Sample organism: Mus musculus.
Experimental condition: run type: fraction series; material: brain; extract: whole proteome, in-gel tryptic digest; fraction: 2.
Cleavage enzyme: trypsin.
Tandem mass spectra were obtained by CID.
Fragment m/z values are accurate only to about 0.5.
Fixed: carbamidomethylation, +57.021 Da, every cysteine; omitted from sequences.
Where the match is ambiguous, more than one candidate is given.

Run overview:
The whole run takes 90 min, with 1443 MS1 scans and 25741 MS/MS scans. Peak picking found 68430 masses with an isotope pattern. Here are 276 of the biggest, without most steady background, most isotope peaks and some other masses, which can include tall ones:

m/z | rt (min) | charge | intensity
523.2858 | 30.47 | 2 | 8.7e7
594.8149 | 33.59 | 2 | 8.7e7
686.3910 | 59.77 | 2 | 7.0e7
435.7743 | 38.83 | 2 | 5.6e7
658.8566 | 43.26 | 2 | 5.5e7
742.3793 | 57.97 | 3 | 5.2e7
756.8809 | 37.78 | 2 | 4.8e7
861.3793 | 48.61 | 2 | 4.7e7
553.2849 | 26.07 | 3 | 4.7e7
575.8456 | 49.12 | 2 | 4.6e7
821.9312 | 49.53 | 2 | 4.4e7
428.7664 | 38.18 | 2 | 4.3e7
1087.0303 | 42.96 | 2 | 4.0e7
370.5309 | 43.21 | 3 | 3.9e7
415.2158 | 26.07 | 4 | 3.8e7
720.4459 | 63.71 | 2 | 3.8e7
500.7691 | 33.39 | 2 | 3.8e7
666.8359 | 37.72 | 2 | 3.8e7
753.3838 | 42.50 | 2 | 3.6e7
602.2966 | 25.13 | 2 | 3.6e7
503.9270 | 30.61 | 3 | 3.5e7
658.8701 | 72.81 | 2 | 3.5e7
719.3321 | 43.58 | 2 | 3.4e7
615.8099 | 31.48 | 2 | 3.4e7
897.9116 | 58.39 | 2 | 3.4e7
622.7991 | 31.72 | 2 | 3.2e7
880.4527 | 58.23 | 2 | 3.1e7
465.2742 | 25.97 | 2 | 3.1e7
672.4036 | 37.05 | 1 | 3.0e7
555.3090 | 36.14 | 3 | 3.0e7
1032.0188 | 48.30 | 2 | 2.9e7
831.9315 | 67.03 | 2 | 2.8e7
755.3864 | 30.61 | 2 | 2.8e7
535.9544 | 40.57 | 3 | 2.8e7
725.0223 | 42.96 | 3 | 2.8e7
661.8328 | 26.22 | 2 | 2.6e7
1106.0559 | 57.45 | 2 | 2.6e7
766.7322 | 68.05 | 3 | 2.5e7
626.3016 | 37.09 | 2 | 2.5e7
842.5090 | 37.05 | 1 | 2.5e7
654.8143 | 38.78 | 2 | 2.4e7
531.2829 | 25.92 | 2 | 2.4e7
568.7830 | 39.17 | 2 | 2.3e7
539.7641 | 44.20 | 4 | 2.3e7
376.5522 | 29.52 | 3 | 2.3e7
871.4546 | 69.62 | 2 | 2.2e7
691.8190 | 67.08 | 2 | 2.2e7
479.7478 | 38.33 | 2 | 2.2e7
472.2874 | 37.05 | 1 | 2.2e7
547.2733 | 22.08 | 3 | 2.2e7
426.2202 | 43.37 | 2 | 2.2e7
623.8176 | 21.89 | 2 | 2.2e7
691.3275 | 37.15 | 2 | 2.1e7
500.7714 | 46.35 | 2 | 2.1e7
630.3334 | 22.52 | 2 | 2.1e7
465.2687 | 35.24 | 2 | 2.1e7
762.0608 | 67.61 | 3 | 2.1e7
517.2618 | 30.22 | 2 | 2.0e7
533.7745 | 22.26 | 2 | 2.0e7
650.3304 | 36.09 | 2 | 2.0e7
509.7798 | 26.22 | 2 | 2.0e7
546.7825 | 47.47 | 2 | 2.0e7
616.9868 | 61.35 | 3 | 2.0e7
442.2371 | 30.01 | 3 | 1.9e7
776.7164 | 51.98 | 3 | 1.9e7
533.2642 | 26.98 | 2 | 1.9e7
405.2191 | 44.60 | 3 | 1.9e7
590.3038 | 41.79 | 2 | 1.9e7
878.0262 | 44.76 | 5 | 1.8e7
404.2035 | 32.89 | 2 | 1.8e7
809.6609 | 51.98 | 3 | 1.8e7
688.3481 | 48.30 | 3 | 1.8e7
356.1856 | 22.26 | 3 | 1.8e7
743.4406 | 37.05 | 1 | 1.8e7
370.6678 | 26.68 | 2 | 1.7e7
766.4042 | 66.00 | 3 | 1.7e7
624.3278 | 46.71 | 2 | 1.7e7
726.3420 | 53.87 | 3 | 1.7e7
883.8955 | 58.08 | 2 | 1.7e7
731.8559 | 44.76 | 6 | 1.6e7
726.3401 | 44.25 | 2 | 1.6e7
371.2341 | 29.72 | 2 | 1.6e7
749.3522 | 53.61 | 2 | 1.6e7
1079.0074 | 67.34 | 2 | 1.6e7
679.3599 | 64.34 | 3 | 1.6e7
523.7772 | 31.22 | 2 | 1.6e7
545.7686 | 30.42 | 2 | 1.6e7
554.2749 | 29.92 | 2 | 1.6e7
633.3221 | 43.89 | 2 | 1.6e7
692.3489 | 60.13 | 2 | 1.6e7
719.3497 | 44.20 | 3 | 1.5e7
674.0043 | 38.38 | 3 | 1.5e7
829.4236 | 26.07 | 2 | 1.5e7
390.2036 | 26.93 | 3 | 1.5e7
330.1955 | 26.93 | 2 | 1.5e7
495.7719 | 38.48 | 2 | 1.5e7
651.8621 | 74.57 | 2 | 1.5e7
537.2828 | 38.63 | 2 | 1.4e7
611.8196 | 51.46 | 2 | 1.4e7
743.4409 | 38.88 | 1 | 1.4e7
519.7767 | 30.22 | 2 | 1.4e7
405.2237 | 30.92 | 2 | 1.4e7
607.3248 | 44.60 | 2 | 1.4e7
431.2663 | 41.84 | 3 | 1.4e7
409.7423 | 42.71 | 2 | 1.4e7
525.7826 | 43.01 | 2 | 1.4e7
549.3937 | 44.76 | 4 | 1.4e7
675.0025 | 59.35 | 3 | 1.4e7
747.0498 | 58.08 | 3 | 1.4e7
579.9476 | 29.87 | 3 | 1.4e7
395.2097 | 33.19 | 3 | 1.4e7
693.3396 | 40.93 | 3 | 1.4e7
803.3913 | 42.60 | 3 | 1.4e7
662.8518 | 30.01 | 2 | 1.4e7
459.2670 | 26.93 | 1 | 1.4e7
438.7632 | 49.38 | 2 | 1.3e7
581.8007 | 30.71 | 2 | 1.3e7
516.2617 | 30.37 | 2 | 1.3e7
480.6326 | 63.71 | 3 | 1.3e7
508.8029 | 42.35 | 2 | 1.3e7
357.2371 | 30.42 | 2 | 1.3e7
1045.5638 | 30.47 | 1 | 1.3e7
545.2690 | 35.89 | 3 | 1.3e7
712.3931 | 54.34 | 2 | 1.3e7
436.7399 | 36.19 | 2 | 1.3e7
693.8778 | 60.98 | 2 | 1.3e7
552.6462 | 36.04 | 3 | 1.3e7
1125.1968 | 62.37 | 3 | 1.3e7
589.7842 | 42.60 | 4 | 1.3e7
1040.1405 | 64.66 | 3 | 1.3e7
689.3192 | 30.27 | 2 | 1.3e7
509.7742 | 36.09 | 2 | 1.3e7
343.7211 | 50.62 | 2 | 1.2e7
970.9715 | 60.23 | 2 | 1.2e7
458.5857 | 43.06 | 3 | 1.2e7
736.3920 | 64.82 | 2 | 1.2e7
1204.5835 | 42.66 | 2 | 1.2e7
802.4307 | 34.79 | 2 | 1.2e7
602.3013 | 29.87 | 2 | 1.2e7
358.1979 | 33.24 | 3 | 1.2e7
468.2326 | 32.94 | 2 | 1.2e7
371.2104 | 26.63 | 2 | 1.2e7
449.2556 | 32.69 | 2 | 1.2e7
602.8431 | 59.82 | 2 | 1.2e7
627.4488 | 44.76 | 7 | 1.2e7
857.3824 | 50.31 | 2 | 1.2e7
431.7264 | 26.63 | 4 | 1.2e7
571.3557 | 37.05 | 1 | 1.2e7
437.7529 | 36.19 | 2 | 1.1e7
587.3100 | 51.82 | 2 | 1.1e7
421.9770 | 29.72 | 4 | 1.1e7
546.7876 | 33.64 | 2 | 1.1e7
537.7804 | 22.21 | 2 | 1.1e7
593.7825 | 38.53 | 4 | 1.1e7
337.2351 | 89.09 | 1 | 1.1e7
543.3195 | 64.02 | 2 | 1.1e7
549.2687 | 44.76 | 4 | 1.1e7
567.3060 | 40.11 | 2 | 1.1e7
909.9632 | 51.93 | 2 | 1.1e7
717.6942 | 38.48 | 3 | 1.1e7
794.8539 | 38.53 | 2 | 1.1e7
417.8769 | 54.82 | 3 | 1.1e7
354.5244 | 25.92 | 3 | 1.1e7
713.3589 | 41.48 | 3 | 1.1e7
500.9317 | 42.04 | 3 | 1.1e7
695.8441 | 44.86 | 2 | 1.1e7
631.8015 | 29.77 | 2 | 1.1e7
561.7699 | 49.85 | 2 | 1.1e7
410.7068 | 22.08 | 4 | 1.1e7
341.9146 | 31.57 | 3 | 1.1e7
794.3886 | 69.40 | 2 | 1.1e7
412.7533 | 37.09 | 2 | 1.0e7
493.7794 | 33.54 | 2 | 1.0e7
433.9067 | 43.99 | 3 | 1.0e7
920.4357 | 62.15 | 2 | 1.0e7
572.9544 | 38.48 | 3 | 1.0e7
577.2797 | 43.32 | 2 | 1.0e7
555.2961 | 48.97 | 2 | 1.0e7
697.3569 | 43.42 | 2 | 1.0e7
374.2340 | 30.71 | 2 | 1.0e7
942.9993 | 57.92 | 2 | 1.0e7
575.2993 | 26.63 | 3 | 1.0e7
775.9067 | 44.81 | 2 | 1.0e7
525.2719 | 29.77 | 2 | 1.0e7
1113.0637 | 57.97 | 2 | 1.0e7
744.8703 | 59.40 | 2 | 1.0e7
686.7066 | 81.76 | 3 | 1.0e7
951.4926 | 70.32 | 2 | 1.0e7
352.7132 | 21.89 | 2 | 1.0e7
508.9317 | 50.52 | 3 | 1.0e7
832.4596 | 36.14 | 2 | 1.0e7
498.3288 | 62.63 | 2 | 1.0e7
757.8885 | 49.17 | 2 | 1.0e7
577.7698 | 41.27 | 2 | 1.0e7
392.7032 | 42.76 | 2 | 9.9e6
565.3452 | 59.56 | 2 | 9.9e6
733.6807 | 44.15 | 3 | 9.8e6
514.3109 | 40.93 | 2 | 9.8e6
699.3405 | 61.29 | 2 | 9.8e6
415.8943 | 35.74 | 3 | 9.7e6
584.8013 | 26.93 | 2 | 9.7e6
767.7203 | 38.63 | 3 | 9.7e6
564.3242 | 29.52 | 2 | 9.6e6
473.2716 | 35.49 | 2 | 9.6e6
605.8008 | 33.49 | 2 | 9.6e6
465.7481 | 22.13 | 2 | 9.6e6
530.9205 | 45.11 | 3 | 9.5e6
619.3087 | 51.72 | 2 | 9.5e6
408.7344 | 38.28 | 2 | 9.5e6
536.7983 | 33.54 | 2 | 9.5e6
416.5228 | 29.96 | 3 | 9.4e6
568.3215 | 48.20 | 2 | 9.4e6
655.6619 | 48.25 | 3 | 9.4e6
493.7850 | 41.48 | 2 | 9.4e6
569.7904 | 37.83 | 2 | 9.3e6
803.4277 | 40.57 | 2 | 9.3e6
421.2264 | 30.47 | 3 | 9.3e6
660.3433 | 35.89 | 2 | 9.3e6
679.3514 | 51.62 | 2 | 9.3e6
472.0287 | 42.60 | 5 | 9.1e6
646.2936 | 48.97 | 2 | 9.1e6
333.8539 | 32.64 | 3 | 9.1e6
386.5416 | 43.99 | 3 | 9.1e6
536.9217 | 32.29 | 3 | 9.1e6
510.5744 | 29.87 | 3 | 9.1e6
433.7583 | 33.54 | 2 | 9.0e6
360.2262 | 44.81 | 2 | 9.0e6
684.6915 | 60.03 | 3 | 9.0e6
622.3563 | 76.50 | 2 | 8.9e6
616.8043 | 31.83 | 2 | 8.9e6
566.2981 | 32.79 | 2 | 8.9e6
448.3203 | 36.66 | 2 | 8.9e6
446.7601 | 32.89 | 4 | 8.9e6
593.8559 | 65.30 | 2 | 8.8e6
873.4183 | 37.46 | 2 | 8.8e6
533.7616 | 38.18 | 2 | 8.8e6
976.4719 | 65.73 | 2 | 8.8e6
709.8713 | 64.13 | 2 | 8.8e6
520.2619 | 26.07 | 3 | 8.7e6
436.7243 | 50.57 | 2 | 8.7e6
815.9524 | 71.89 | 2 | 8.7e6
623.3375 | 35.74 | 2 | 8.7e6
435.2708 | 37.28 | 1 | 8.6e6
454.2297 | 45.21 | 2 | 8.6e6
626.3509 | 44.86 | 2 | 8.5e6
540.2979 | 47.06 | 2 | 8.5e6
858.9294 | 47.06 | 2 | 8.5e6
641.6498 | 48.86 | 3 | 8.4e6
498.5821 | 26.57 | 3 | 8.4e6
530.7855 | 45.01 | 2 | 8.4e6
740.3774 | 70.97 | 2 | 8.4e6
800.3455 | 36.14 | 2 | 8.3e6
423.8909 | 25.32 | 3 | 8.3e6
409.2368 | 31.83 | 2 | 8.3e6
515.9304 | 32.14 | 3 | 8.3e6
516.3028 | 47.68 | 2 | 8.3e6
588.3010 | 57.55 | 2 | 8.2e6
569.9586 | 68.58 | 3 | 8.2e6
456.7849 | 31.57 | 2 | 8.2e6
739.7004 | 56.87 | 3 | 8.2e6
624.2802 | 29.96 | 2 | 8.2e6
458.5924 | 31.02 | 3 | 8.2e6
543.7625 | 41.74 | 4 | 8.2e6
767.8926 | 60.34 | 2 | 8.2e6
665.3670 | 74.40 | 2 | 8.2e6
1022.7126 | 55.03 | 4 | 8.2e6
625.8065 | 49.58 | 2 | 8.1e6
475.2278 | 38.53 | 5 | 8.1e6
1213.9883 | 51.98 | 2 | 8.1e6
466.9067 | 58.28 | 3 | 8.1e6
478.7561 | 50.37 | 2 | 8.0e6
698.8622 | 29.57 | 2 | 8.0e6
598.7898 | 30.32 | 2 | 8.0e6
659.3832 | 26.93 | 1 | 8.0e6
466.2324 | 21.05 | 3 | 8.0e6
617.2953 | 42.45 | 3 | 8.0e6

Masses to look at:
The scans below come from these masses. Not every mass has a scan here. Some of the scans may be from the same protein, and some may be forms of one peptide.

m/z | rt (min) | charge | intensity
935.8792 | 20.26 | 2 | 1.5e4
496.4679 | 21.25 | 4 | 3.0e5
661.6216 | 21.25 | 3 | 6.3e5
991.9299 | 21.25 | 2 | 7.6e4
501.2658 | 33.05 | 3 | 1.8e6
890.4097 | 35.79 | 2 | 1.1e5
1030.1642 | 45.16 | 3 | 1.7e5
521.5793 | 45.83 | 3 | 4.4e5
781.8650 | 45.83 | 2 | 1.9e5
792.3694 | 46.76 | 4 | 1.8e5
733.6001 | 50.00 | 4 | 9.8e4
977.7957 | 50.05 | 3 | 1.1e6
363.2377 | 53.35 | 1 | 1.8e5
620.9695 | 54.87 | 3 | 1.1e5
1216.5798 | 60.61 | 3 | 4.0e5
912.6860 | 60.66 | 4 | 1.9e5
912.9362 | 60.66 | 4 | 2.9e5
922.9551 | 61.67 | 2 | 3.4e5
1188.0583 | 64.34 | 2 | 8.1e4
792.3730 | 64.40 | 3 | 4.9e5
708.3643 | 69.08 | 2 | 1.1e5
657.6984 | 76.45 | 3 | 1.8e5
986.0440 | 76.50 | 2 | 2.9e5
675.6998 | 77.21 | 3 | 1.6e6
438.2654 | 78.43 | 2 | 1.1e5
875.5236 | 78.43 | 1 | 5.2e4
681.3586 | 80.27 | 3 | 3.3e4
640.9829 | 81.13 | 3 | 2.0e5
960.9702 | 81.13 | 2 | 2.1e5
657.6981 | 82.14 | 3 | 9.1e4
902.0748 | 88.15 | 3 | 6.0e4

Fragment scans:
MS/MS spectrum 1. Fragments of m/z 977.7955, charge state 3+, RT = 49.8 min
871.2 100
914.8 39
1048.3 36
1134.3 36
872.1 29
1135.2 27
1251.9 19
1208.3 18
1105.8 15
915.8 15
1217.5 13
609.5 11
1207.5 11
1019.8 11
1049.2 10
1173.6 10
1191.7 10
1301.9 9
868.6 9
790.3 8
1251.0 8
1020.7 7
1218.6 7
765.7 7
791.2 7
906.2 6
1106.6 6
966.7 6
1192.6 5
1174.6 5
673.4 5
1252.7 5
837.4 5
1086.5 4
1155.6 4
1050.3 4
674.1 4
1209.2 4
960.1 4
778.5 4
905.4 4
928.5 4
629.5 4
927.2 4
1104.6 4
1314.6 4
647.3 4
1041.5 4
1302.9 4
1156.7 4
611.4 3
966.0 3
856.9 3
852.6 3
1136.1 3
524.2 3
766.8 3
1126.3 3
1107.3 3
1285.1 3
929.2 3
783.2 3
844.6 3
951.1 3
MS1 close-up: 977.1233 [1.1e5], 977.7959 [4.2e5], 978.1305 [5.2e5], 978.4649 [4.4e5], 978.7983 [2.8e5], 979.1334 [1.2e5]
Proposed sequence: ESLTSFGN(deam)GPLSPGGPSKPGGGGGGPGSSSTSR
Confidence: fairly confident
Peak assignments: [(609.5, "y15^2"), (647.3, "b6-H2O"), (837.4, "b8"), (871.2, "y21^2"), (914.8, "y22^2"), (1019.8, "y24^2"), (1048.3, "y25^2"), (1086.5, "b11-H2O"), (1104.6, "b11"), (1105.8, "y26^2"), (1134.3, "y27^2"), (1173.6, "b12-H2O"), (1191.7, "b12"), (1192.6, "b12 M+1"), (1207.5, "y28^2"), (1217.5, "y15"), (1218.6, "y15 M+1"), (1251.0, "y29^2"), (1285.1, "b30^2"), (1301.9, "y30^2")]

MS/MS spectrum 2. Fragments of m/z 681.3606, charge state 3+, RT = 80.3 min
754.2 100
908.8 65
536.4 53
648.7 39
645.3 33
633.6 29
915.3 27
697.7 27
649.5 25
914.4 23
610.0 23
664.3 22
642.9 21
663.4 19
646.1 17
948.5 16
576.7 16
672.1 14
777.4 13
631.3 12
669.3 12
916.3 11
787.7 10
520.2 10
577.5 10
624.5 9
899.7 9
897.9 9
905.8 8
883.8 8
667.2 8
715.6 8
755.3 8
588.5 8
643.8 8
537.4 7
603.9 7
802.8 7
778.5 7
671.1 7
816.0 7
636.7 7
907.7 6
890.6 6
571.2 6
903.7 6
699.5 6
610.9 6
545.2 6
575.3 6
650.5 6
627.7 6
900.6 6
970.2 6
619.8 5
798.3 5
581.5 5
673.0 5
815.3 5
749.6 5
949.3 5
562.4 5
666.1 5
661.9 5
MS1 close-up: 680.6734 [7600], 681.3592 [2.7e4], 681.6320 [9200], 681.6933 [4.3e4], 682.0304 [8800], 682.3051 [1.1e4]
Proposed sequence: N(deam)M(ox)GAHAVVLELLQIPYEK
Confidence: fairly confident
Peak assignments: [(520.2, "b10^2"), (536.4, "y4"), (537.4, "y4 M+1"), (576.7, "b11^2"), (624.5, "b12-H2O^2"), (633.6, "b12^2"), (697.7, "b13^2"), (754.2, "b14^2"), (777.4, "y6"), (778.5, "y6 M+1"), (948.5, "b17^2")]

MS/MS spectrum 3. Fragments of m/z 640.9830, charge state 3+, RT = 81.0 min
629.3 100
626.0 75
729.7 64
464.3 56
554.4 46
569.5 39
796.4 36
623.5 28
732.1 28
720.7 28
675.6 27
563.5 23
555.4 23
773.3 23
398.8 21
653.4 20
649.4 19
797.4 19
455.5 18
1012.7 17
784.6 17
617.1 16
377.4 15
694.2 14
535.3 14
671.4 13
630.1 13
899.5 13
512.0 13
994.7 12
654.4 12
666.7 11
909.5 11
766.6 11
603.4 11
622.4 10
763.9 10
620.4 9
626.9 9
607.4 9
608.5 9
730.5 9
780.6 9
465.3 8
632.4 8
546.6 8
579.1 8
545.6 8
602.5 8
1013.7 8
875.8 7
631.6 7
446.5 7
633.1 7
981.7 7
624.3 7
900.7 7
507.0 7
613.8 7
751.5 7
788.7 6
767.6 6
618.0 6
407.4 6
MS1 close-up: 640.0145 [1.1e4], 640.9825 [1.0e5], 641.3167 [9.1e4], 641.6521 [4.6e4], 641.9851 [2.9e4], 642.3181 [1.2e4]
Proposed sequence: EGASNLVIDLIM(ox)NASSDR
Confidence: confident
Peak assignments: [(377.4, "y3"), (398.8, "y7^2"), (455.5, "y8^2"), (464.3, "y4"), (465.3, "y4 M+1"), (507.0, "b10^2"), (512.0, "y9^2"), (535.3, "y5"), (554.4, "b11-H2O^2 or b6-H2O"), (563.5, "b11^2"), (569.5, "y10^2"), (626.0, "y11^2"), (632.4, "y6-NH3"), (649.4, "y6"), (653.4, "b7-H2O"), (671.4, "b7"), (675.6, "y12^2"), (694.2, "b13^2"), (720.7, "b14-H2O^2"), (729.7, "b14^2"), (732.1, "y13^2"), (766.6, "b8-H2O"), (773.3, "b15^2"), (784.6, "b8"), (796.4, "y7"), (797.4, "y7 M+1"), (899.5, "b9"), (900.7, "b9 M+1"), (909.5, "y8"), (1012.7, "b10"), (1013.7, "b10 M+1")]

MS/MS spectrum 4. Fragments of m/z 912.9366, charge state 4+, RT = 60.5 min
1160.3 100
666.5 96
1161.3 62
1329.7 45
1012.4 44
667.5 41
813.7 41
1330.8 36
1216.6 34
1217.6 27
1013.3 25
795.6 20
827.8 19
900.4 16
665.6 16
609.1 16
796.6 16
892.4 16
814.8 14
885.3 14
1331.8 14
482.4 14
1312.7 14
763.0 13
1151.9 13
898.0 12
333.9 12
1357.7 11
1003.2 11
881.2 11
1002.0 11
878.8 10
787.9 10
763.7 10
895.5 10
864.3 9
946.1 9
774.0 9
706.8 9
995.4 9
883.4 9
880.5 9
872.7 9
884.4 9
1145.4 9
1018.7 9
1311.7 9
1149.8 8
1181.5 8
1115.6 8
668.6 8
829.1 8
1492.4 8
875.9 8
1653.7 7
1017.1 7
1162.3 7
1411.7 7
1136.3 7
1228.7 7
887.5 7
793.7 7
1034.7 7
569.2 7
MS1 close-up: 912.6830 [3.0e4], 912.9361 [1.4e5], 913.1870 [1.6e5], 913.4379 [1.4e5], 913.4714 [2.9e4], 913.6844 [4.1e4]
Proposed sequence: QISIDESENAELPQAPEAENSTEQELEPSPPLR at M+1
Confidence: tentative
Lower-ranked matches: QISIDESENAELPQAPEAEN(deam)STEQELEPSPPLR, doubtful; QISIDESENAELPQAPEAENSTEQ(deam)ELEPSPPLR, doubtful
Peak assignments (first sequence): [(333.9, "y6^2"), (482.4, "y4"), (609.1, "b11^2"), (665.6, "b12^2"), (666.5, "y6"), (667.5, "y6 M+1"), (795.6, "y7"), (813.7, "b15^2"), (1003.2, "y18-H2O^2"), (1012.4, "y18^2"), (1160.3, "y21^2"), (1216.6, "b11"), (1217.6, "b11 M+1"), (1311.7, "b12-H2O"), (1312.7, "b12-NH3"), (1329.7, "b12"), (1330.8, "b12 M+1")]

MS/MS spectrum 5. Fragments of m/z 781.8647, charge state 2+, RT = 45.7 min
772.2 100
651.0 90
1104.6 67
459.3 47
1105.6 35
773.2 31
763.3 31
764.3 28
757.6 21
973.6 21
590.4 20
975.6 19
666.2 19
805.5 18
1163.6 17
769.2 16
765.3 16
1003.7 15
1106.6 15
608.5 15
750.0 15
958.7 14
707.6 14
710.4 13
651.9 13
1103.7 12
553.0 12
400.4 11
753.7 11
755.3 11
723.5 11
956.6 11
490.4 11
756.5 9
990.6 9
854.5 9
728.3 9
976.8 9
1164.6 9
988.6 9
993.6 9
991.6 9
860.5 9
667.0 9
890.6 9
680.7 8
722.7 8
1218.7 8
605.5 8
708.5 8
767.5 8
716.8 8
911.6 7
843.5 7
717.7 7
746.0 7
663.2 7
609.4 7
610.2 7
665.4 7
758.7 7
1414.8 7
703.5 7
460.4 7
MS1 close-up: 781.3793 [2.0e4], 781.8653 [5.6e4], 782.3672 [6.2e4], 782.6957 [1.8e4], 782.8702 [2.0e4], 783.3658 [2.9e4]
Proposed sequence: VYHCNWLMPSQK
Confidence: confident
Peak assignments: [(400.4, "b3"), (459.3, "y4"), (460.4, "y4 M+1"), (553.0, "b8^2"), (590.4, "y5"), (651.0, "y10^2"), (703.5, "y6"), (843.5, "b6-NH3"), (860.5, "b6"), (956.6, "b7-NH3"), (973.6, "b7"), (1003.7, "y8"), (1104.6, "b8"), (1105.6, "b8 M+1"), (1163.6, "y9"), (1164.6, "y9 M+1")]

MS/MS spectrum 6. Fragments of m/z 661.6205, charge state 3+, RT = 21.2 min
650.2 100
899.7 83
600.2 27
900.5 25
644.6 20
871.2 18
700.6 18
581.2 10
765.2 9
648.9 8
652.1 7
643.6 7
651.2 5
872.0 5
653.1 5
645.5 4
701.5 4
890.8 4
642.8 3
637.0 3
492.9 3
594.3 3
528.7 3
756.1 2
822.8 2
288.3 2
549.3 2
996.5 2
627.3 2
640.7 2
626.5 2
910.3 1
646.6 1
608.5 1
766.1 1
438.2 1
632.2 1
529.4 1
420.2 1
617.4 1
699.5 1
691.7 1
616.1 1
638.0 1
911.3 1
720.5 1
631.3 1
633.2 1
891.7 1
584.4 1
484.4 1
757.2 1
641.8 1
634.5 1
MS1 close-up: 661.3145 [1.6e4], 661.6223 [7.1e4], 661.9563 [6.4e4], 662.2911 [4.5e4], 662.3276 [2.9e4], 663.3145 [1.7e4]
Proposed sequence: GQGPDEPMDGASGENEHKK
Confidence: fairly confident
Peak assignments: [(492.9, "b10^2"), (581.2, "y16^3"), (600.2, "b13^2 or y17^3"), (652.1, "y12^2"), (700.6, "y13^2"), (765.2, "y14^2"), (871.2, "y16^2"), (899.7, "y17^2")]

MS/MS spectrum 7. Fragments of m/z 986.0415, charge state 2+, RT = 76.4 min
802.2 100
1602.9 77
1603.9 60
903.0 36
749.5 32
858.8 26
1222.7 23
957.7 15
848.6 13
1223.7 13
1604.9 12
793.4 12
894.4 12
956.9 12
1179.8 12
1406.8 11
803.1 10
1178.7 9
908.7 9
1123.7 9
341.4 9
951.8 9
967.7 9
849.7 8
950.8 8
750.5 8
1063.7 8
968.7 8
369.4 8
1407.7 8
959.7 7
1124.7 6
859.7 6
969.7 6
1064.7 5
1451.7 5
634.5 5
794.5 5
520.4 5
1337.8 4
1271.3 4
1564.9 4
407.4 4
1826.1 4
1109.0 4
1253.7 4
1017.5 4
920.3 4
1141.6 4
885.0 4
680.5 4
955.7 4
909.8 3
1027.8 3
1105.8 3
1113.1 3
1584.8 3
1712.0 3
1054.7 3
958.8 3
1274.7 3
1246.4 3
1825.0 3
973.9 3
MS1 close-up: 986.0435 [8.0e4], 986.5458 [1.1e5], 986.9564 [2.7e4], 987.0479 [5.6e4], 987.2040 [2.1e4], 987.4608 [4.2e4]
Proposed sequence: AIAIPVDLDSQVN(deam)NLFLK
Confidence: fairly confident
Lower-ranked matches: AIAIPVDLDSQVNN(deam)LFLK, doubtful
The peaks do not settle the modification site.
Peak assignments (first sequence): [(341.4, "a4"), (369.4, "b4"), (407.4, "y3"), (520.4, "y4"), (634.5, "y5"), (680.5, "b7"), (749.5, "y6"), (750.5, "y6 M+1"), (802.2, "y14^2"), (848.6, "y7"), (849.7, "y7 M+1"), (858.8, "y15^2"), (894.4, "y16^2"), (908.7, "b9"), (909.8, "b9 M+1"), (950.8, "y17^2"), (959.7, "y8-NH3"), (967.7, "a10"), (1063.7, "y9"), (1064.7, "y9 M+1"), (1105.8, "b11-H2O"), (1123.7, "b11"), (1124.7, "b11 M+1"), (1178.7, "y10"), (1222.7, "b12"), (1223.7, "b12 M+1"), (1274.7, "y11-NH3"), (1337.8, "b13"), (1406.8, "y12"), (1407.7, "y12 M+1"), (1451.7, "b14"), (1564.9, "b15"), (1602.9, "y14"), (1603.9, "y14 M+1"), (1712.0, "b16"), (1825.0, "b17"), (1826.1, "b17 M+1")]

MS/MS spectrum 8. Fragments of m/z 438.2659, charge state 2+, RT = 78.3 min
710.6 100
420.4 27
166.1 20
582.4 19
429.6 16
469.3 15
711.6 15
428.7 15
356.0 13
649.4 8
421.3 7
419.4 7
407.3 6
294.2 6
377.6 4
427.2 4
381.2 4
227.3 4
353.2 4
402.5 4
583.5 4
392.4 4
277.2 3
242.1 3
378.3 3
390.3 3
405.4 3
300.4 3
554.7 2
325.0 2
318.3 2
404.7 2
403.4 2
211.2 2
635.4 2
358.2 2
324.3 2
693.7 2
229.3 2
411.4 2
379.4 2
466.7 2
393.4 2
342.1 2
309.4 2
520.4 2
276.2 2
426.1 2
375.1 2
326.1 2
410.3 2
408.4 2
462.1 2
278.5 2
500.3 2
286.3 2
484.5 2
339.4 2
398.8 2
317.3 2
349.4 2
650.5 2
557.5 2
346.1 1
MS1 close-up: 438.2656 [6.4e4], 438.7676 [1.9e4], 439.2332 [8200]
Proposed sequence: IIEILQF
Confidence: confident
Peak assignments: [(166.1, "y1"), (227.3, "b2"), (277.2, "y2-NH3"), (294.2, "y2"), (390.3, "y3-NH3"), (407.3, "y3"), (408.4, "y3 M+1"), (429.6, "precursor-H2O^2"), (469.3, "b4"), (582.4, "b5"), (583.5, "b5 M+1"), (649.4, "y5"), (650.5, "y5 M+1"), (710.6, "b6"), (711.6, "b6 M+1")]

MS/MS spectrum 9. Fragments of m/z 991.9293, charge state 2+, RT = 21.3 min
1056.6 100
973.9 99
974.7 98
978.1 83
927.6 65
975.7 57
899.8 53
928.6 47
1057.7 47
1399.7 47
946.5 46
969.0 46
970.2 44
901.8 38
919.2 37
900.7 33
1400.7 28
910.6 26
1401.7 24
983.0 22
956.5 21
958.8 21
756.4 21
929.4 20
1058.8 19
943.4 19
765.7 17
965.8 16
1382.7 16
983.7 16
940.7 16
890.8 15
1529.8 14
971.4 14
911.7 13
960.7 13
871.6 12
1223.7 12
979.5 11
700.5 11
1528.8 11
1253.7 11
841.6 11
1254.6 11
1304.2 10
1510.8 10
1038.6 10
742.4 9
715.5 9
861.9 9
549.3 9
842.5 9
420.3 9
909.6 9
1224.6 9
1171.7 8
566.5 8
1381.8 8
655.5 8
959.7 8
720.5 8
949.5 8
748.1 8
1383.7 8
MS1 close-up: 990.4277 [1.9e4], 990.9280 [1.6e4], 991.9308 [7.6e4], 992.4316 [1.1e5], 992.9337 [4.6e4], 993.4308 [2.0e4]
Proposed sequence: GQGPDEPMDGASGENEHKK
Confidence: confident
Peak assignments: [(655.5, "y5"), (700.5, "y13^2"), (841.6, "y7"), (899.8, "y17^2"), (910.6, "y8-H2O or b9-NH3"), (919.2, "b18^2"), (927.6, "b9"), (983.0, "precursor-H2O^2"), (1038.6, "y10-H2O or b11-NH3"), (1056.6, "y10"), (1057.7, "y10 M+1"), (1171.7, "y11"), (1382.7, "y13-NH3"), (1383.7, "y13-NH3 M+1"), (1399.7, "y13"), (1400.7, "y13 M+1"), (1510.8, "y14-H2O"), (1528.8, "y14")]

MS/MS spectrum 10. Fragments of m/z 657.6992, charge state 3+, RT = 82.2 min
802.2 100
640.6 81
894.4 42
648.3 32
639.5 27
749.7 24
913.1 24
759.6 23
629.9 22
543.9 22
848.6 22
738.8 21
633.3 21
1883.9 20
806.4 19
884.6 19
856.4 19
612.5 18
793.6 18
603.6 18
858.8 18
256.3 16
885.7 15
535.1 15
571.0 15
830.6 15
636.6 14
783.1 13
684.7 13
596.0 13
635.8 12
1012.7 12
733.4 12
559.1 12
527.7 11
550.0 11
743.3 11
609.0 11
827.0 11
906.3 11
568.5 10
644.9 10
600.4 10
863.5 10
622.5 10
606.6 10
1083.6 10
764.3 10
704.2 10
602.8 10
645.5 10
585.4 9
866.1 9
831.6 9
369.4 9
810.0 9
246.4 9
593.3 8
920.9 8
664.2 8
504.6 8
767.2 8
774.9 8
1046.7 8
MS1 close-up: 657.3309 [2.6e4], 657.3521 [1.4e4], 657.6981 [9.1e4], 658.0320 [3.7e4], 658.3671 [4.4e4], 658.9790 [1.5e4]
Same neutral mass as scan 7, in a different charge state, but 6 min later. A modification may sit on another residue here, which would move the fragments between the two sites. The peaks in common include that scan's b4, y6, y7, y14^2, y15^2 and y16^2.
Proposed sequence: AIAIPVDLDSQVNN(deam)LFLK
Confidence: leaning
Lower-ranked matches: AIAIPVDLDSQVN(deam)NLFLK, doubtful
The peaks do not settle the modification site.
Peak assignments (first sequence): [(256.3, "b3"), (369.4, "b4"), (704.2, "y12^2"), (749.7, "y6"), (783.1, "b15^2"), (793.6, "b8"), (802.2, "y14^2"), (830.6, "y7-H2O"), (831.6, "y7-H2O M+1"), (848.6, "y7"), (858.8, "y15^2"), (894.4, "y16^2"), (913.1, "b17^2"), (1046.7, "y9-NH3")]

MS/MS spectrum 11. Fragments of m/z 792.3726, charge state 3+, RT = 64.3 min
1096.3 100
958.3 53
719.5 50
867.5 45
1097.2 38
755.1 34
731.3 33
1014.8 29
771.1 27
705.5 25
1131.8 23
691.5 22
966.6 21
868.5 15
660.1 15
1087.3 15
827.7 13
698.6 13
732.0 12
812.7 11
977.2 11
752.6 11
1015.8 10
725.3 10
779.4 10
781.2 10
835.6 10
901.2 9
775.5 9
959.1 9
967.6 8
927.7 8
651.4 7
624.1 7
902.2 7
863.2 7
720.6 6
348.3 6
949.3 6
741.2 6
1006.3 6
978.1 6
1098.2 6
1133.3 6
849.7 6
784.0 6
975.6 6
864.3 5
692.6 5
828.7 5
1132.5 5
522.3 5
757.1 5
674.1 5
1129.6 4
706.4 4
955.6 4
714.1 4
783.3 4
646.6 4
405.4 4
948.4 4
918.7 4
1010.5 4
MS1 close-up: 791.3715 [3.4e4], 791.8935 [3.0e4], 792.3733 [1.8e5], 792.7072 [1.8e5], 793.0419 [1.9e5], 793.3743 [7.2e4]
Proposed sequence: IAYINFLNHCYVDTEVEM(ox)K
Confidence: confident
Peak assignments: [(348.3, "b3"), (405.4, "y3-H2O"), (522.3, "y4"), (624.1, "b10^2"), (651.4, "y5"), (705.5, "b11^2 or b6-NH3"), (714.1, "y11^2"), (731.3, "y17^3"), (752.6, "y6"), (755.1, "b12^2 or y18^3"), (771.1, "y12^2"), (812.7, "b13^2"), (827.7, "y13^2"), (835.6, "b7"), (863.2, "b14^2"), (867.5, "y7"), (868.5, "y7 M+1"), (901.2, "y14^2"), (927.7, "b15^2"), (958.3, "y15^2"), (966.6, "y8"), (967.6, "y8 M+1"), (977.2, "b16^2"), (1014.8, "y16^2"), (1087.3, "y17-H2O^2"), (1096.3, "y17^2"), (1129.6, "y9"), (1131.8, "y18^2")]

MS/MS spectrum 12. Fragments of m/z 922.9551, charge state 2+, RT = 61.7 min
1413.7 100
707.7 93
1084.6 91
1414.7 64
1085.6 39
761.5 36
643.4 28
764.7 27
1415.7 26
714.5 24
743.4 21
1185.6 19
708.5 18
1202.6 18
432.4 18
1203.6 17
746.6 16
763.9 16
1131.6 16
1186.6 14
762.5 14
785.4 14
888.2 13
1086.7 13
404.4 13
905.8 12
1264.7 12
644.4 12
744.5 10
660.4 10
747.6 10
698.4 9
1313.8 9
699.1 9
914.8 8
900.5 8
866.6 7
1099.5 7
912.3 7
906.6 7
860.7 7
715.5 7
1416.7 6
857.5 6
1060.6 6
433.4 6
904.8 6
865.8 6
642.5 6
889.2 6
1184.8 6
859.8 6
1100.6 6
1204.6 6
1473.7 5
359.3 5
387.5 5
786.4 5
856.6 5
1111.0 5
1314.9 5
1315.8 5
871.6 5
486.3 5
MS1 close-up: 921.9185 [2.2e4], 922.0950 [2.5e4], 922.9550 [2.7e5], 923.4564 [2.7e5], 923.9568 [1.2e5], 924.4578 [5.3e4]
Proposed sequence: GGGFLPMTPMAAAPEGNVK
Confidence: confident
Peak assignments: [(432.4, "b5"), (433.4, "b5 M+1"), (642.5, "b7-H2O"), (643.4, "y6"), (644.4, "y6 M+1"), (660.4, "b7"), (698.4, "y14-H2O^2"), (707.7, "y14^2"), (714.5, "y7"), (715.5, "y7 M+1"), (743.4, "b8-H2O"), (744.5, "b8-H2O M+1"), (761.5, "b8"), (762.5, "b8 M+1"), (763.9, "y15^2"), (785.4, "y8"), (786.4, "y8 M+1"), (856.6, "y9"), (1060.6, "b11"), (1084.6, "y11"), (1085.6, "y11 M+1"), (1131.6, "b12"), (1185.6, "y12"), (1186.6, "y12 M+1"), (1202.6, "b13"), (1203.6, "b13 M+1"), (1413.7, "y14"), (1414.7, "y14 M+1")]

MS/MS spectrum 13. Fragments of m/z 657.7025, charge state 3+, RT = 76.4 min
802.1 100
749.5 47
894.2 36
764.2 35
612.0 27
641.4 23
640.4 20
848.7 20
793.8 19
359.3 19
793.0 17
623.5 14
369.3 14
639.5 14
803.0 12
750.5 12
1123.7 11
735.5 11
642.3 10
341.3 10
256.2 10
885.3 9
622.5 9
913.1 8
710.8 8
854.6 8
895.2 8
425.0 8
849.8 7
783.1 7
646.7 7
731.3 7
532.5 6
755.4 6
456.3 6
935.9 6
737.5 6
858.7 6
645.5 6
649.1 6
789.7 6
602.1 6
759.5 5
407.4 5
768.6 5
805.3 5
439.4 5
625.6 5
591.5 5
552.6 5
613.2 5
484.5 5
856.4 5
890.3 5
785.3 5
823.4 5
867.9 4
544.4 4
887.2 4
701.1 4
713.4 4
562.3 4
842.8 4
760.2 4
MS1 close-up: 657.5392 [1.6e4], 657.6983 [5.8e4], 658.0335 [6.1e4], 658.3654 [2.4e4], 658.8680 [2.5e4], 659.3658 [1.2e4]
Same neutral mass as scan 7, at another charge and at about the same time. A modification may sit on another residue here, which would move the fragments between the two sites. Shared peaks include scan 7's b4, b11, y3, y6, y7, y14^2, y15^2 and y16^2.
Proposed sequence: AIAIPVDLDSQVNN(deam)LFLK
Confidence: tentative
Lower-ranked matches: AIAIPVDLDSQVN(deam)NLFLK, tentative
The peaks do not settle the modification site.
Peak assignments (first sequence): [(256.2, "b3"), (369.3, "b4"), (407.4, "y3"), (532.5, "y9^2"), (612.0, "b12^2"), (646.7, "y11^2"), (749.5, "y6"), (750.5, "y6 M+1"), (783.1, "b15^2"), (793.0, "y14-H2O^2"), (793.8, "b8 or y14-NH3^2"), (802.1, "y14^2"), (848.7, "y7"), (849.8, "y7 M+1"), (858.7, "y15^2"), (885.3, "y16-H2O^2"), (894.2, "y16^2"), (913.1, "b17^2"), (1123.7, "b11")]

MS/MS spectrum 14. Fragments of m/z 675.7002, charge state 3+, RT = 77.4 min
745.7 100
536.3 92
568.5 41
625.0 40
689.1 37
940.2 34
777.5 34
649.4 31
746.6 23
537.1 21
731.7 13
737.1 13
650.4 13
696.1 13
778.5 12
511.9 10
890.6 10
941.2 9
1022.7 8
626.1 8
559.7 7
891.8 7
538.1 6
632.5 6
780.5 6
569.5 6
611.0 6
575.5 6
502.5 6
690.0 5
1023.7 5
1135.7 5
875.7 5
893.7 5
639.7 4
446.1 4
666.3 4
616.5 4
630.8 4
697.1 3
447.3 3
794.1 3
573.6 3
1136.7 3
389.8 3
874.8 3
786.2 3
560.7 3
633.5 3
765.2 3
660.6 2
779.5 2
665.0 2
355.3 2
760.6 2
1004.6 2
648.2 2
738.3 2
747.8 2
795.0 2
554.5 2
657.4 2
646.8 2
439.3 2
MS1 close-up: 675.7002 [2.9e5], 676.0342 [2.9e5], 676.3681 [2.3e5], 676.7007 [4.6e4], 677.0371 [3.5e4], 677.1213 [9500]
Relative to scan 2, this peptide measures about 16.98 Da lighter. Recurring here: that scan's y4 and y6. Moved by the same mass, divided by the ion's charge: that scan's b10^2 to 511.9, b11^2 to 568.5, b12^2 to 625.0, b13^2 to 689.1, b14^2 to 745.7.
Proposed sequence: NMGAHAVVLELLQIPYEK
Confidence: confident
Peak assignments: [(439.3, "y3"), (511.9, "b10^2"), (536.3, "y4"), (537.1, "y4 M+1"), (568.5, "b11^2"), (625.0, "b12^2"), (649.4, "y5"), (650.4, "y5 M+1"), (689.1, "b13^2"), (745.7, "b14^2"), (777.5, "y6"), (778.5, "y6 M+1"), (780.5, "b8"), (794.1, "b15^2"), (890.6, "y7 or y16^2"), (940.2, "b17^2"), (1004.6, "b10-H2O"), (1022.7, "b10"), (1023.7, "b10 M+1"), (1135.7, "b11"), (1136.7, "b11 M+1")]

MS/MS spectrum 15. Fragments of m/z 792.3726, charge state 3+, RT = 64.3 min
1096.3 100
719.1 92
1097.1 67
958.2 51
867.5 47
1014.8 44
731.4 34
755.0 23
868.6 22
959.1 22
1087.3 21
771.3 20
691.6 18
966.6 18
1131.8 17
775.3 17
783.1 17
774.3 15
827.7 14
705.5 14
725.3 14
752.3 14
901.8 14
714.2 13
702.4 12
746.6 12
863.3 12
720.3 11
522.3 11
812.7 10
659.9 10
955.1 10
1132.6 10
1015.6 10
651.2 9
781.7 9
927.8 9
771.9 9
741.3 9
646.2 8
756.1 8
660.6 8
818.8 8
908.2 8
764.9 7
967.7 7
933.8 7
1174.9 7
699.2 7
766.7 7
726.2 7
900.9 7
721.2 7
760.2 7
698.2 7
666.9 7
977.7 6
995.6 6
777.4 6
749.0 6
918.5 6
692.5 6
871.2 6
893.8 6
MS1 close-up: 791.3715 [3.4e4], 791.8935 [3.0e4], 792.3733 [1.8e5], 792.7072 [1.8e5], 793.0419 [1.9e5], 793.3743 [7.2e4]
Same precursor as scan 11 and at about the same time. Shared peaks include that scan's y12^2, y13^2, y14^2, y15^2, y16^2, y17^2, y17^3 and y18^2.
Proposed sequence: IAYINFLNHCYVDTEVEM(ox)K
Confidence: confident
Peak assignments: [(522.3, "y4"), (651.2, "y5"), (714.2, "y11^2"), (731.4, "y17^3"), (752.3, "y6"), (755.0, "b12^2 or y18^3"), (771.3, "y12^2"), (812.7, "b13^2"), (827.7, "y13^2"), (863.3, "b14^2"), (867.5, "y7"), (868.6, "y7 M+1"), (900.9, "y14^2"), (927.8, "b15^2"), (958.2, "y15^2"), (966.6, "y8"), (967.7, "y8 M+1"), (1014.8, "y16^2"), (1096.3, "y17^2"), (1131.8, "y18^2")]

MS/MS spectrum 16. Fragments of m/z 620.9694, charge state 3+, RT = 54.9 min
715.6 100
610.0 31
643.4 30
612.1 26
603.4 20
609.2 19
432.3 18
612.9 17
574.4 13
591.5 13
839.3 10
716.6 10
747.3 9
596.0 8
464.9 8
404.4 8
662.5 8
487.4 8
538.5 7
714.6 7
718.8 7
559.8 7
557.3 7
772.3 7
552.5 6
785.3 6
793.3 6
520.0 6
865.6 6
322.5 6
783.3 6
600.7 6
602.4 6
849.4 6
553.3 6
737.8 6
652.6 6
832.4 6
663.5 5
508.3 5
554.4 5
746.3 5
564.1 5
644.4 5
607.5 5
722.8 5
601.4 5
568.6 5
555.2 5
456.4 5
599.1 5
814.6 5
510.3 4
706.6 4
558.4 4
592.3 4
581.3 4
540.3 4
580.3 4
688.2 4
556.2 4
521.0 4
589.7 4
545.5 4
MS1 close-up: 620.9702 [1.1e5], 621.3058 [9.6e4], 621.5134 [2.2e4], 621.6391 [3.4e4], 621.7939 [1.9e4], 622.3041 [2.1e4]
Proposed sequence: GGGFLPMTPM(ox)AAAPEGNVK
Confidence: tentative
Lower-ranked matches: GGGFLPM(ox)TPMAAAPEGNVK, tentative
The peaks do not settle the modification site.
Peak assignments (first sequence): [(404.4, "a5"), (432.3, "b5"), (574.4, "b12^2"), (610.0, "b13^2"), (643.4, "y6"), (644.4, "y6 M+1"), (715.6, "y14^2")]

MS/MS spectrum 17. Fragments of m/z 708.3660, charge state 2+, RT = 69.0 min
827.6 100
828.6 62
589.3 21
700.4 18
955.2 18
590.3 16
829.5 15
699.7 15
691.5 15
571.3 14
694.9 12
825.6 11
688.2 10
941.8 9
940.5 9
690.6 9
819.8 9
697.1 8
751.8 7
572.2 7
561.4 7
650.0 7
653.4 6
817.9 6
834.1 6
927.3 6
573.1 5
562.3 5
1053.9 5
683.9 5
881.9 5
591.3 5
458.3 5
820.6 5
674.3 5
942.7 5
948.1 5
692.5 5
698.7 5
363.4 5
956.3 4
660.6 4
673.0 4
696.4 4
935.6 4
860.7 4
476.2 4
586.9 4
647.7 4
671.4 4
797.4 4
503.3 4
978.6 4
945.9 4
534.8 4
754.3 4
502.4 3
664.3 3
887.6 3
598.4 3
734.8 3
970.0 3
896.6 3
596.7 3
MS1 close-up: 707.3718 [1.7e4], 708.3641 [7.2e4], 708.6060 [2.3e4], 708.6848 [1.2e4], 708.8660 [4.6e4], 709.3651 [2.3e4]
Proposed sequence: CN(deam)SLLPLDDIVR
Confidence: tentative
Peak assignments: [(458.3, "b4-H2O"), (476.2, "b4"), (502.4, "y4"), (561.4, "a5"), (571.3, "b5-H2O"), (589.3, "b5"), (699.7, "precursor-H2O^2"), (827.6, "y7"), (828.6, "y7 M+1"), (940.5, "y8")]

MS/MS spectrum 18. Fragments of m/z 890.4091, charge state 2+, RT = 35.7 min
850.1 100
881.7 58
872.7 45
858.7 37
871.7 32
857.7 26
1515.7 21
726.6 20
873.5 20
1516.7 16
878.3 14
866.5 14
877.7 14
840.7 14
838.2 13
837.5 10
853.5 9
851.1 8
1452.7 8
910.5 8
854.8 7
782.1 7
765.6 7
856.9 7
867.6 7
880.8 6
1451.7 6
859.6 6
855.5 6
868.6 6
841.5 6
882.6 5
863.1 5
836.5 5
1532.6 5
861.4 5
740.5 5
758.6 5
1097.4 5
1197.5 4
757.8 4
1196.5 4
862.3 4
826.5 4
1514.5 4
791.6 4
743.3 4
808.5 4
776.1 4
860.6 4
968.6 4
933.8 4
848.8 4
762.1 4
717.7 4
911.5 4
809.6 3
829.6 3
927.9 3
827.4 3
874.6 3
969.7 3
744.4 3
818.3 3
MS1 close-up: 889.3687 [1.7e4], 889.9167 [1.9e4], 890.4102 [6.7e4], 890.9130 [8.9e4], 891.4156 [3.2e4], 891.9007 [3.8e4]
Proposed sequence: QAEPEKEDIM(ox)VMDTK
Confidence: fairly confident
Lower-ranked matches: QAEPEKEDIMVM(ox)DTK, doubtful
The peaks do not settle the modification site.
Peak assignments (first sequence): [(726.6, "y12^2"), (740.5, "y6"), (836.5, "y7-NH3"), (853.5, "y7"), (881.7, "precursor-H2O^2"), (910.5, "b8-NH3"), (911.5, "b8-NH3 M+1"), (968.6, "y8"), (1097.4, "y9"), (1451.7, "y12"), (1515.7, "b13-NH3"), (1516.7, "b13-NH3 M+1"), (1532.6, "b13")]

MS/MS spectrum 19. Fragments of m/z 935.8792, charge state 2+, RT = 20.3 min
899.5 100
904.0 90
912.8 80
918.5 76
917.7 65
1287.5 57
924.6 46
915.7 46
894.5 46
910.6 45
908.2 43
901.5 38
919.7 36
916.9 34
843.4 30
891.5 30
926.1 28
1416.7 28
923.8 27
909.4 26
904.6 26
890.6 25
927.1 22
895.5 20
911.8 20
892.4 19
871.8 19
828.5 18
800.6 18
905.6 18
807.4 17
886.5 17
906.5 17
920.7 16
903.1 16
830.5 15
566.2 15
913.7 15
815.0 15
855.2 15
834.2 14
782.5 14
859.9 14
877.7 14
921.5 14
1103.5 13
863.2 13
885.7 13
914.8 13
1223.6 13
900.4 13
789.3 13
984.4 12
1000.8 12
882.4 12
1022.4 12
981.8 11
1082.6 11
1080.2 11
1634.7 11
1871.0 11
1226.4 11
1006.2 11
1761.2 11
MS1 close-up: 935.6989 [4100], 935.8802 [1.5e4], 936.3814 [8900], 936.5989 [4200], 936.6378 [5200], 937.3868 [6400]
Compared with scan 9, the neutral mass is about 112.10 Da lighter. Moved by the same mass, divided by the ion's charge: that scan's y13 to 1287.5 (y12 here), y14 to 1416.7 (y13 here), y17^2 to 843.4 (y16^2 here).
Proposed sequence: GQGPDEPM(ox)DGASGENEHK
Confidence: fairly confident
Peak assignments: [(566.2, "b6-H2O"), (800.6, "y7 or a8"), (815.0, "y15^2"), (828.5, "b8"), (843.4, "y16^2"), (1287.5, "y12"), (1416.7, "y13")]

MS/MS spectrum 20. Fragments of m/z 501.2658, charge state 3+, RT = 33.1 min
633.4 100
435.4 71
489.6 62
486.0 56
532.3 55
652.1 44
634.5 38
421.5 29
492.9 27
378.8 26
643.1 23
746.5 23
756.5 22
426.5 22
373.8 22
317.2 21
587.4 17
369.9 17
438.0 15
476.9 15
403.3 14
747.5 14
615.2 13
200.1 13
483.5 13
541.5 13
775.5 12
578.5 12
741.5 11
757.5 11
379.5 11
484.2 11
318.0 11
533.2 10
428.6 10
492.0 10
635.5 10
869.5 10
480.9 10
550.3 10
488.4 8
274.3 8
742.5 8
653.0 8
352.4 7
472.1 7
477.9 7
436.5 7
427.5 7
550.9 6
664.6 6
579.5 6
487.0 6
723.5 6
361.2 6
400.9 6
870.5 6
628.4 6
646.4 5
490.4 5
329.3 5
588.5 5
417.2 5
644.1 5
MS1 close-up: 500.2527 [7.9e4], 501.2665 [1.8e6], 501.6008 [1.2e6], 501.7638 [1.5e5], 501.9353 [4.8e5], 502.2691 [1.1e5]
Proposed sequence: AKEPTTQITEEVR
Confidence: confident
Peak assignments: [(274.3, "y2"), (317.2, "y5^2"), (329.3, "b3"), (369.9, "b7-H2O^2"), (373.8, "y6^2"), (378.8, "b7^2"), (403.3, "y3"), (426.5, "b8-H2O^2 or b4"), (435.4, "b8^2"), (438.0, "y7^2"), (476.9, "b9-H2O^2"), (486.0, "b9^2"), (488.4, "y8^2"), (532.3, "y4"), (533.2, "y4 M+1"), (541.5, "b10-H2O^2"), (578.5, "y10-H2O^2"), (587.4, "y10^2"), (615.2, "b11^2"), (628.4, "b6"), (633.4, "y5"), (634.5, "y5 M+1"), (652.1, "y11^2"), (664.6, "b12^2"), (746.5, "y6"), (747.5, "y6 M+1"), (756.5, "b7"), (757.5, "b7 M+1"), (869.5, "b8"), (870.5, "b8 M+1")]

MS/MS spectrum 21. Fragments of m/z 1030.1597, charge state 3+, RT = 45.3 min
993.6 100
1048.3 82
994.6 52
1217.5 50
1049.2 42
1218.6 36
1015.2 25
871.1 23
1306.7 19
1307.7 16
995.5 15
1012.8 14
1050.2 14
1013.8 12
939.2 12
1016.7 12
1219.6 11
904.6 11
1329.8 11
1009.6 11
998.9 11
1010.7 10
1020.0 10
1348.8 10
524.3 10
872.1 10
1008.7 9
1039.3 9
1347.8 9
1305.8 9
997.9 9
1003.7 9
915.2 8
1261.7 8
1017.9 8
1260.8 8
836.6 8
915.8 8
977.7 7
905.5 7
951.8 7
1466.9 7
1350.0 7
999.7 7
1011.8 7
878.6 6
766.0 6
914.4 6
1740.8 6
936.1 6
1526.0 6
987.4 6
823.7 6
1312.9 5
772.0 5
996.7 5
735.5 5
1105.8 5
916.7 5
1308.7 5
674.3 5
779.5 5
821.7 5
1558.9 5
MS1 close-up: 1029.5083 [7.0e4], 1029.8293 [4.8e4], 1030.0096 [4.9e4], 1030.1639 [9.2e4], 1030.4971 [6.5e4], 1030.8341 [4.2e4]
Proposed sequence: RESLTSFGN(deam)GPLSPGGPSKPGGGGGGPGSSSTSR at M+1
Confidence: fairly confident
Peak assignments: [(871.1, "y21^2"), (878.6, "b8"), (914.4, "y22^2"), (936.1, "b19^2"), (993.6, "b9"), (994.6, "b9 M+1"), (1012.8, "b21^2"), (1048.3, "y25^2"), (1105.8, "y26^2"), (1217.5, "y15"), (1218.6, "y15 M+1"), (1260.8, "b12"), (1329.8, "b13-H2O"), (1347.8, "b13"), (1558.9, "b16"), (1740.8, "y21")]

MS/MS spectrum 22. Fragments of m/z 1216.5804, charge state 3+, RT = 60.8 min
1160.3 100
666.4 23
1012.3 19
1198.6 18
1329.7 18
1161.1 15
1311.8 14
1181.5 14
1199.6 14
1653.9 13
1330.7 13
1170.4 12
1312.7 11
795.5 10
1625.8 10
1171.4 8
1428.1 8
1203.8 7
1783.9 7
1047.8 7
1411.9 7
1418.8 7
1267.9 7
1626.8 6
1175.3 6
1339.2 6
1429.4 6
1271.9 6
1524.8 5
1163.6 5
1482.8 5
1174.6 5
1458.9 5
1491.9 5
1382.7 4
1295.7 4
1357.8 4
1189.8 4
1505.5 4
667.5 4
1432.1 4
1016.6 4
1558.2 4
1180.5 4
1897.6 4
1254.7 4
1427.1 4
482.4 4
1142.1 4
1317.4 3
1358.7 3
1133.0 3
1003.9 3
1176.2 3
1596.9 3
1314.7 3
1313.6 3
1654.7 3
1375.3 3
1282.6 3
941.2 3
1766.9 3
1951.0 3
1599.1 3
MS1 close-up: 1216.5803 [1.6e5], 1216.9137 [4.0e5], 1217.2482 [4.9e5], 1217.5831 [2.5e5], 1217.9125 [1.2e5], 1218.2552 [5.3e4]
Proposed sequence: QISIDESENAELPQAPEAENSTEQELEPSPPLR
Confidence: fairly confident
Peak assignments: [(482.4, "y4"), (666.4, "y6"), (667.5, "y6 M+1"), (795.5, "y7"), (1012.3, "y18^2"), (1016.6, "b9"), (1047.8, "y19^2"), (1160.3, "y21^2"), (1198.6, "b11-H2O"), (1311.8, "b12-H2O"), (1312.7, "b12-H2O M+1"), (1329.7, "b12"), (1330.7, "b12 M+1"), (1427.1, "b26^2"), (1482.8, "y13"), (1491.9, "b27^2"), (1596.9, "y14"), (1625.8, "b15"), (1626.8, "b15 M+1")]

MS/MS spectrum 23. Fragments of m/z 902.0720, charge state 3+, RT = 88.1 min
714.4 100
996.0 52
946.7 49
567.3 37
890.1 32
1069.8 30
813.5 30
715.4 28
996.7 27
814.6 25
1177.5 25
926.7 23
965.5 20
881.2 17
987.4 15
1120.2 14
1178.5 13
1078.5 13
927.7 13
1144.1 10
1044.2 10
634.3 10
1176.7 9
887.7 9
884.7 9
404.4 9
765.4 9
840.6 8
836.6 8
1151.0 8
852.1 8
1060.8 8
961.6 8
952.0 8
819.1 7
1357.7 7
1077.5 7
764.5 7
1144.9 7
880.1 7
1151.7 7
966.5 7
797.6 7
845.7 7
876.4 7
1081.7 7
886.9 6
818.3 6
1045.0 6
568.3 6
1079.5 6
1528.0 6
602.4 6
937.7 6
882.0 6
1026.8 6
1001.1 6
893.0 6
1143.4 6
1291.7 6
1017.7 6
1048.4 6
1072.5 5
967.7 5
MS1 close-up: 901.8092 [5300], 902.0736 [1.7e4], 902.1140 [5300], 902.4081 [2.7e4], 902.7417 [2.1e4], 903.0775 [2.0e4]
Proposed sequence: CQDMVMAELVNSGEDVLVFYNDR
Confidence: confident
Peak assignments: [(404.4, "y3"), (567.3, "y4"), (568.3, "y4 M+1"), (634.3, "b5"), (714.4, "y5"), (715.4, "y5 M+1"), (764.5, "y13^2"), (765.4, "b6"), (813.5, "y6"), (840.6, "b15^2"), (881.2, "b16-H2O^2"), (890.1, "b16^2"), (926.7, "y7 or y16-NH3^2"), (937.7, "b17-H2O^2"), (946.7, "b17^2"), (961.6, "y17-H2O^2"), (965.5, "b8"), (966.5, "b8 M+1"), (996.0, "b18^2"), (1060.8, "b19-H2O^2"), (1069.8, "b19^2"), (1078.5, "b9"), (1079.5, "b9 M+1"), (1151.0, "b20^2 or y20^2"), (1177.5, "b10"), (1178.5, "b10 M+1"), (1291.7, "b11")]

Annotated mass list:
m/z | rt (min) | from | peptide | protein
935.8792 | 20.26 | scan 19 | GQGPDEPM(ox)DGASGENEHK | Itpr1
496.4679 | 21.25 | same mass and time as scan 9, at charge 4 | GQGPDEPMDGASGENEHKK | Itpr1
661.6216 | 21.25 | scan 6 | GQGPDEPMDGASGENEHKK | Itpr1
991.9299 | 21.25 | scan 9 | GQGPDEPMDGASGENEHKK | Itpr1
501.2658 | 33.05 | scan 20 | AKEPTTQITEEVR | Itpr1
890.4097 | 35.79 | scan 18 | QAEPEKEDIM(ox)VMDTK (site uncertain) | Itpr1
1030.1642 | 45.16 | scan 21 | RESLTSFGN(deam)GPLSPGGPSKPGGGGGGPGSSSTSR at M+1 | Itpr1
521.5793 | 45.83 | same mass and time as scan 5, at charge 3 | VYHCNWLMPSQK | Itpr1
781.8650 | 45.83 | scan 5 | VYHCNWLMPSQK | Itpr1
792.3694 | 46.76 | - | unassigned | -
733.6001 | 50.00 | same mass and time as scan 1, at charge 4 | ESLTSFGN(deam)GPLSPGGPSKPGGGGGGPGSSSTSR | Itpr1
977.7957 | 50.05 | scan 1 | ESLTSFGN(deam)GPLSPGGPSKPGGGGGGPGSSSTSR | Itpr1
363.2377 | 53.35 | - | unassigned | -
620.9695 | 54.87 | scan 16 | GGGFLPMTPM(ox)AAAPEGNVK (site uncertain) | Itpr1
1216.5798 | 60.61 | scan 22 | QISIDESENAELPQAPEAENSTEQELEPSPPLR | Itpr1
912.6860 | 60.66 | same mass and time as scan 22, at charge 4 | QISIDESENAELPQAPEAENSTEQELEPSPPLR | Itpr1
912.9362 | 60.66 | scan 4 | QISIDESENAELPQAPEAENSTEQELEPSPPLR at M+1 (only a guess) | Itpr1, if the peptide is right
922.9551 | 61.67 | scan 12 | GGGFLPMTPMAAAPEGNVK | Itpr1
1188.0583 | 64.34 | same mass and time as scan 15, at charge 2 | IAYINFLNHCYVDTEVEM(ox)K | Itpr1
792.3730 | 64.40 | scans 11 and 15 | IAYINFLNHCYVDTEVEM(ox)K | Itpr1
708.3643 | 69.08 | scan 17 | CN(deam)SLLPLDDIVR (only a guess) | Itpr1 (or a close relative), if the peptide is right
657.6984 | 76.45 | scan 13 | AIAIPVDLDSQVNN(deam)LFLK (site uncertain) | Itpr1
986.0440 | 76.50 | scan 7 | AIAIPVDLDSQVN(deam)NLFLK (site uncertain) | Itpr1
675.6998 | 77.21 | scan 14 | NMGAHAVVLELLQIPYEK | Itpr1
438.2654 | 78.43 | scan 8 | IIEILQF | Itpr1 (or a close relative)
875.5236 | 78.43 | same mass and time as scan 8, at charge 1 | IIEILQF | Itpr1 (or a close relative)
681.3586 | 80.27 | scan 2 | N(deam)M(ox)GAHAVVLELLQIPYEK | Itpr1
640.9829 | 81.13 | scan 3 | EGASNLVIDLIM(ox)NASSDR | Itpr1
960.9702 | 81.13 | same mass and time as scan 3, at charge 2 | EGASNLVIDLIM(ox)NASSDR | Itpr1
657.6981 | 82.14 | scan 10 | AIAIPVDLDSQVNN(deam)LFLK (site uncertain) | Itpr1
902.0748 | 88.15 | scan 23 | CQDMVMAELVNSGEDVLVFYNDR | Itpr1

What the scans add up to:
- Scans 1, 2, 3, 5, 6, 7, 8, 9, 10, 11, 12, 13, 14, 15, 16, 18, 19, 20, 21, 22 and 23: 15 peptides of Inositol 1,4,5-trisphosphate-gated calcium channel ITPR1 (Itpr1, P11881). These scans cover residues 938-971, 974-980, 1136-1154, 1207-1224, 1326-1348, 1420-1438, 1518-1529, 1547-1564, 1692-1724, 1753-1786, 1801-1818 and 1900-1912 of its 2749 residues. 1 of the peptides could also come from a close relative. Scans 4 and 17 may belong here too.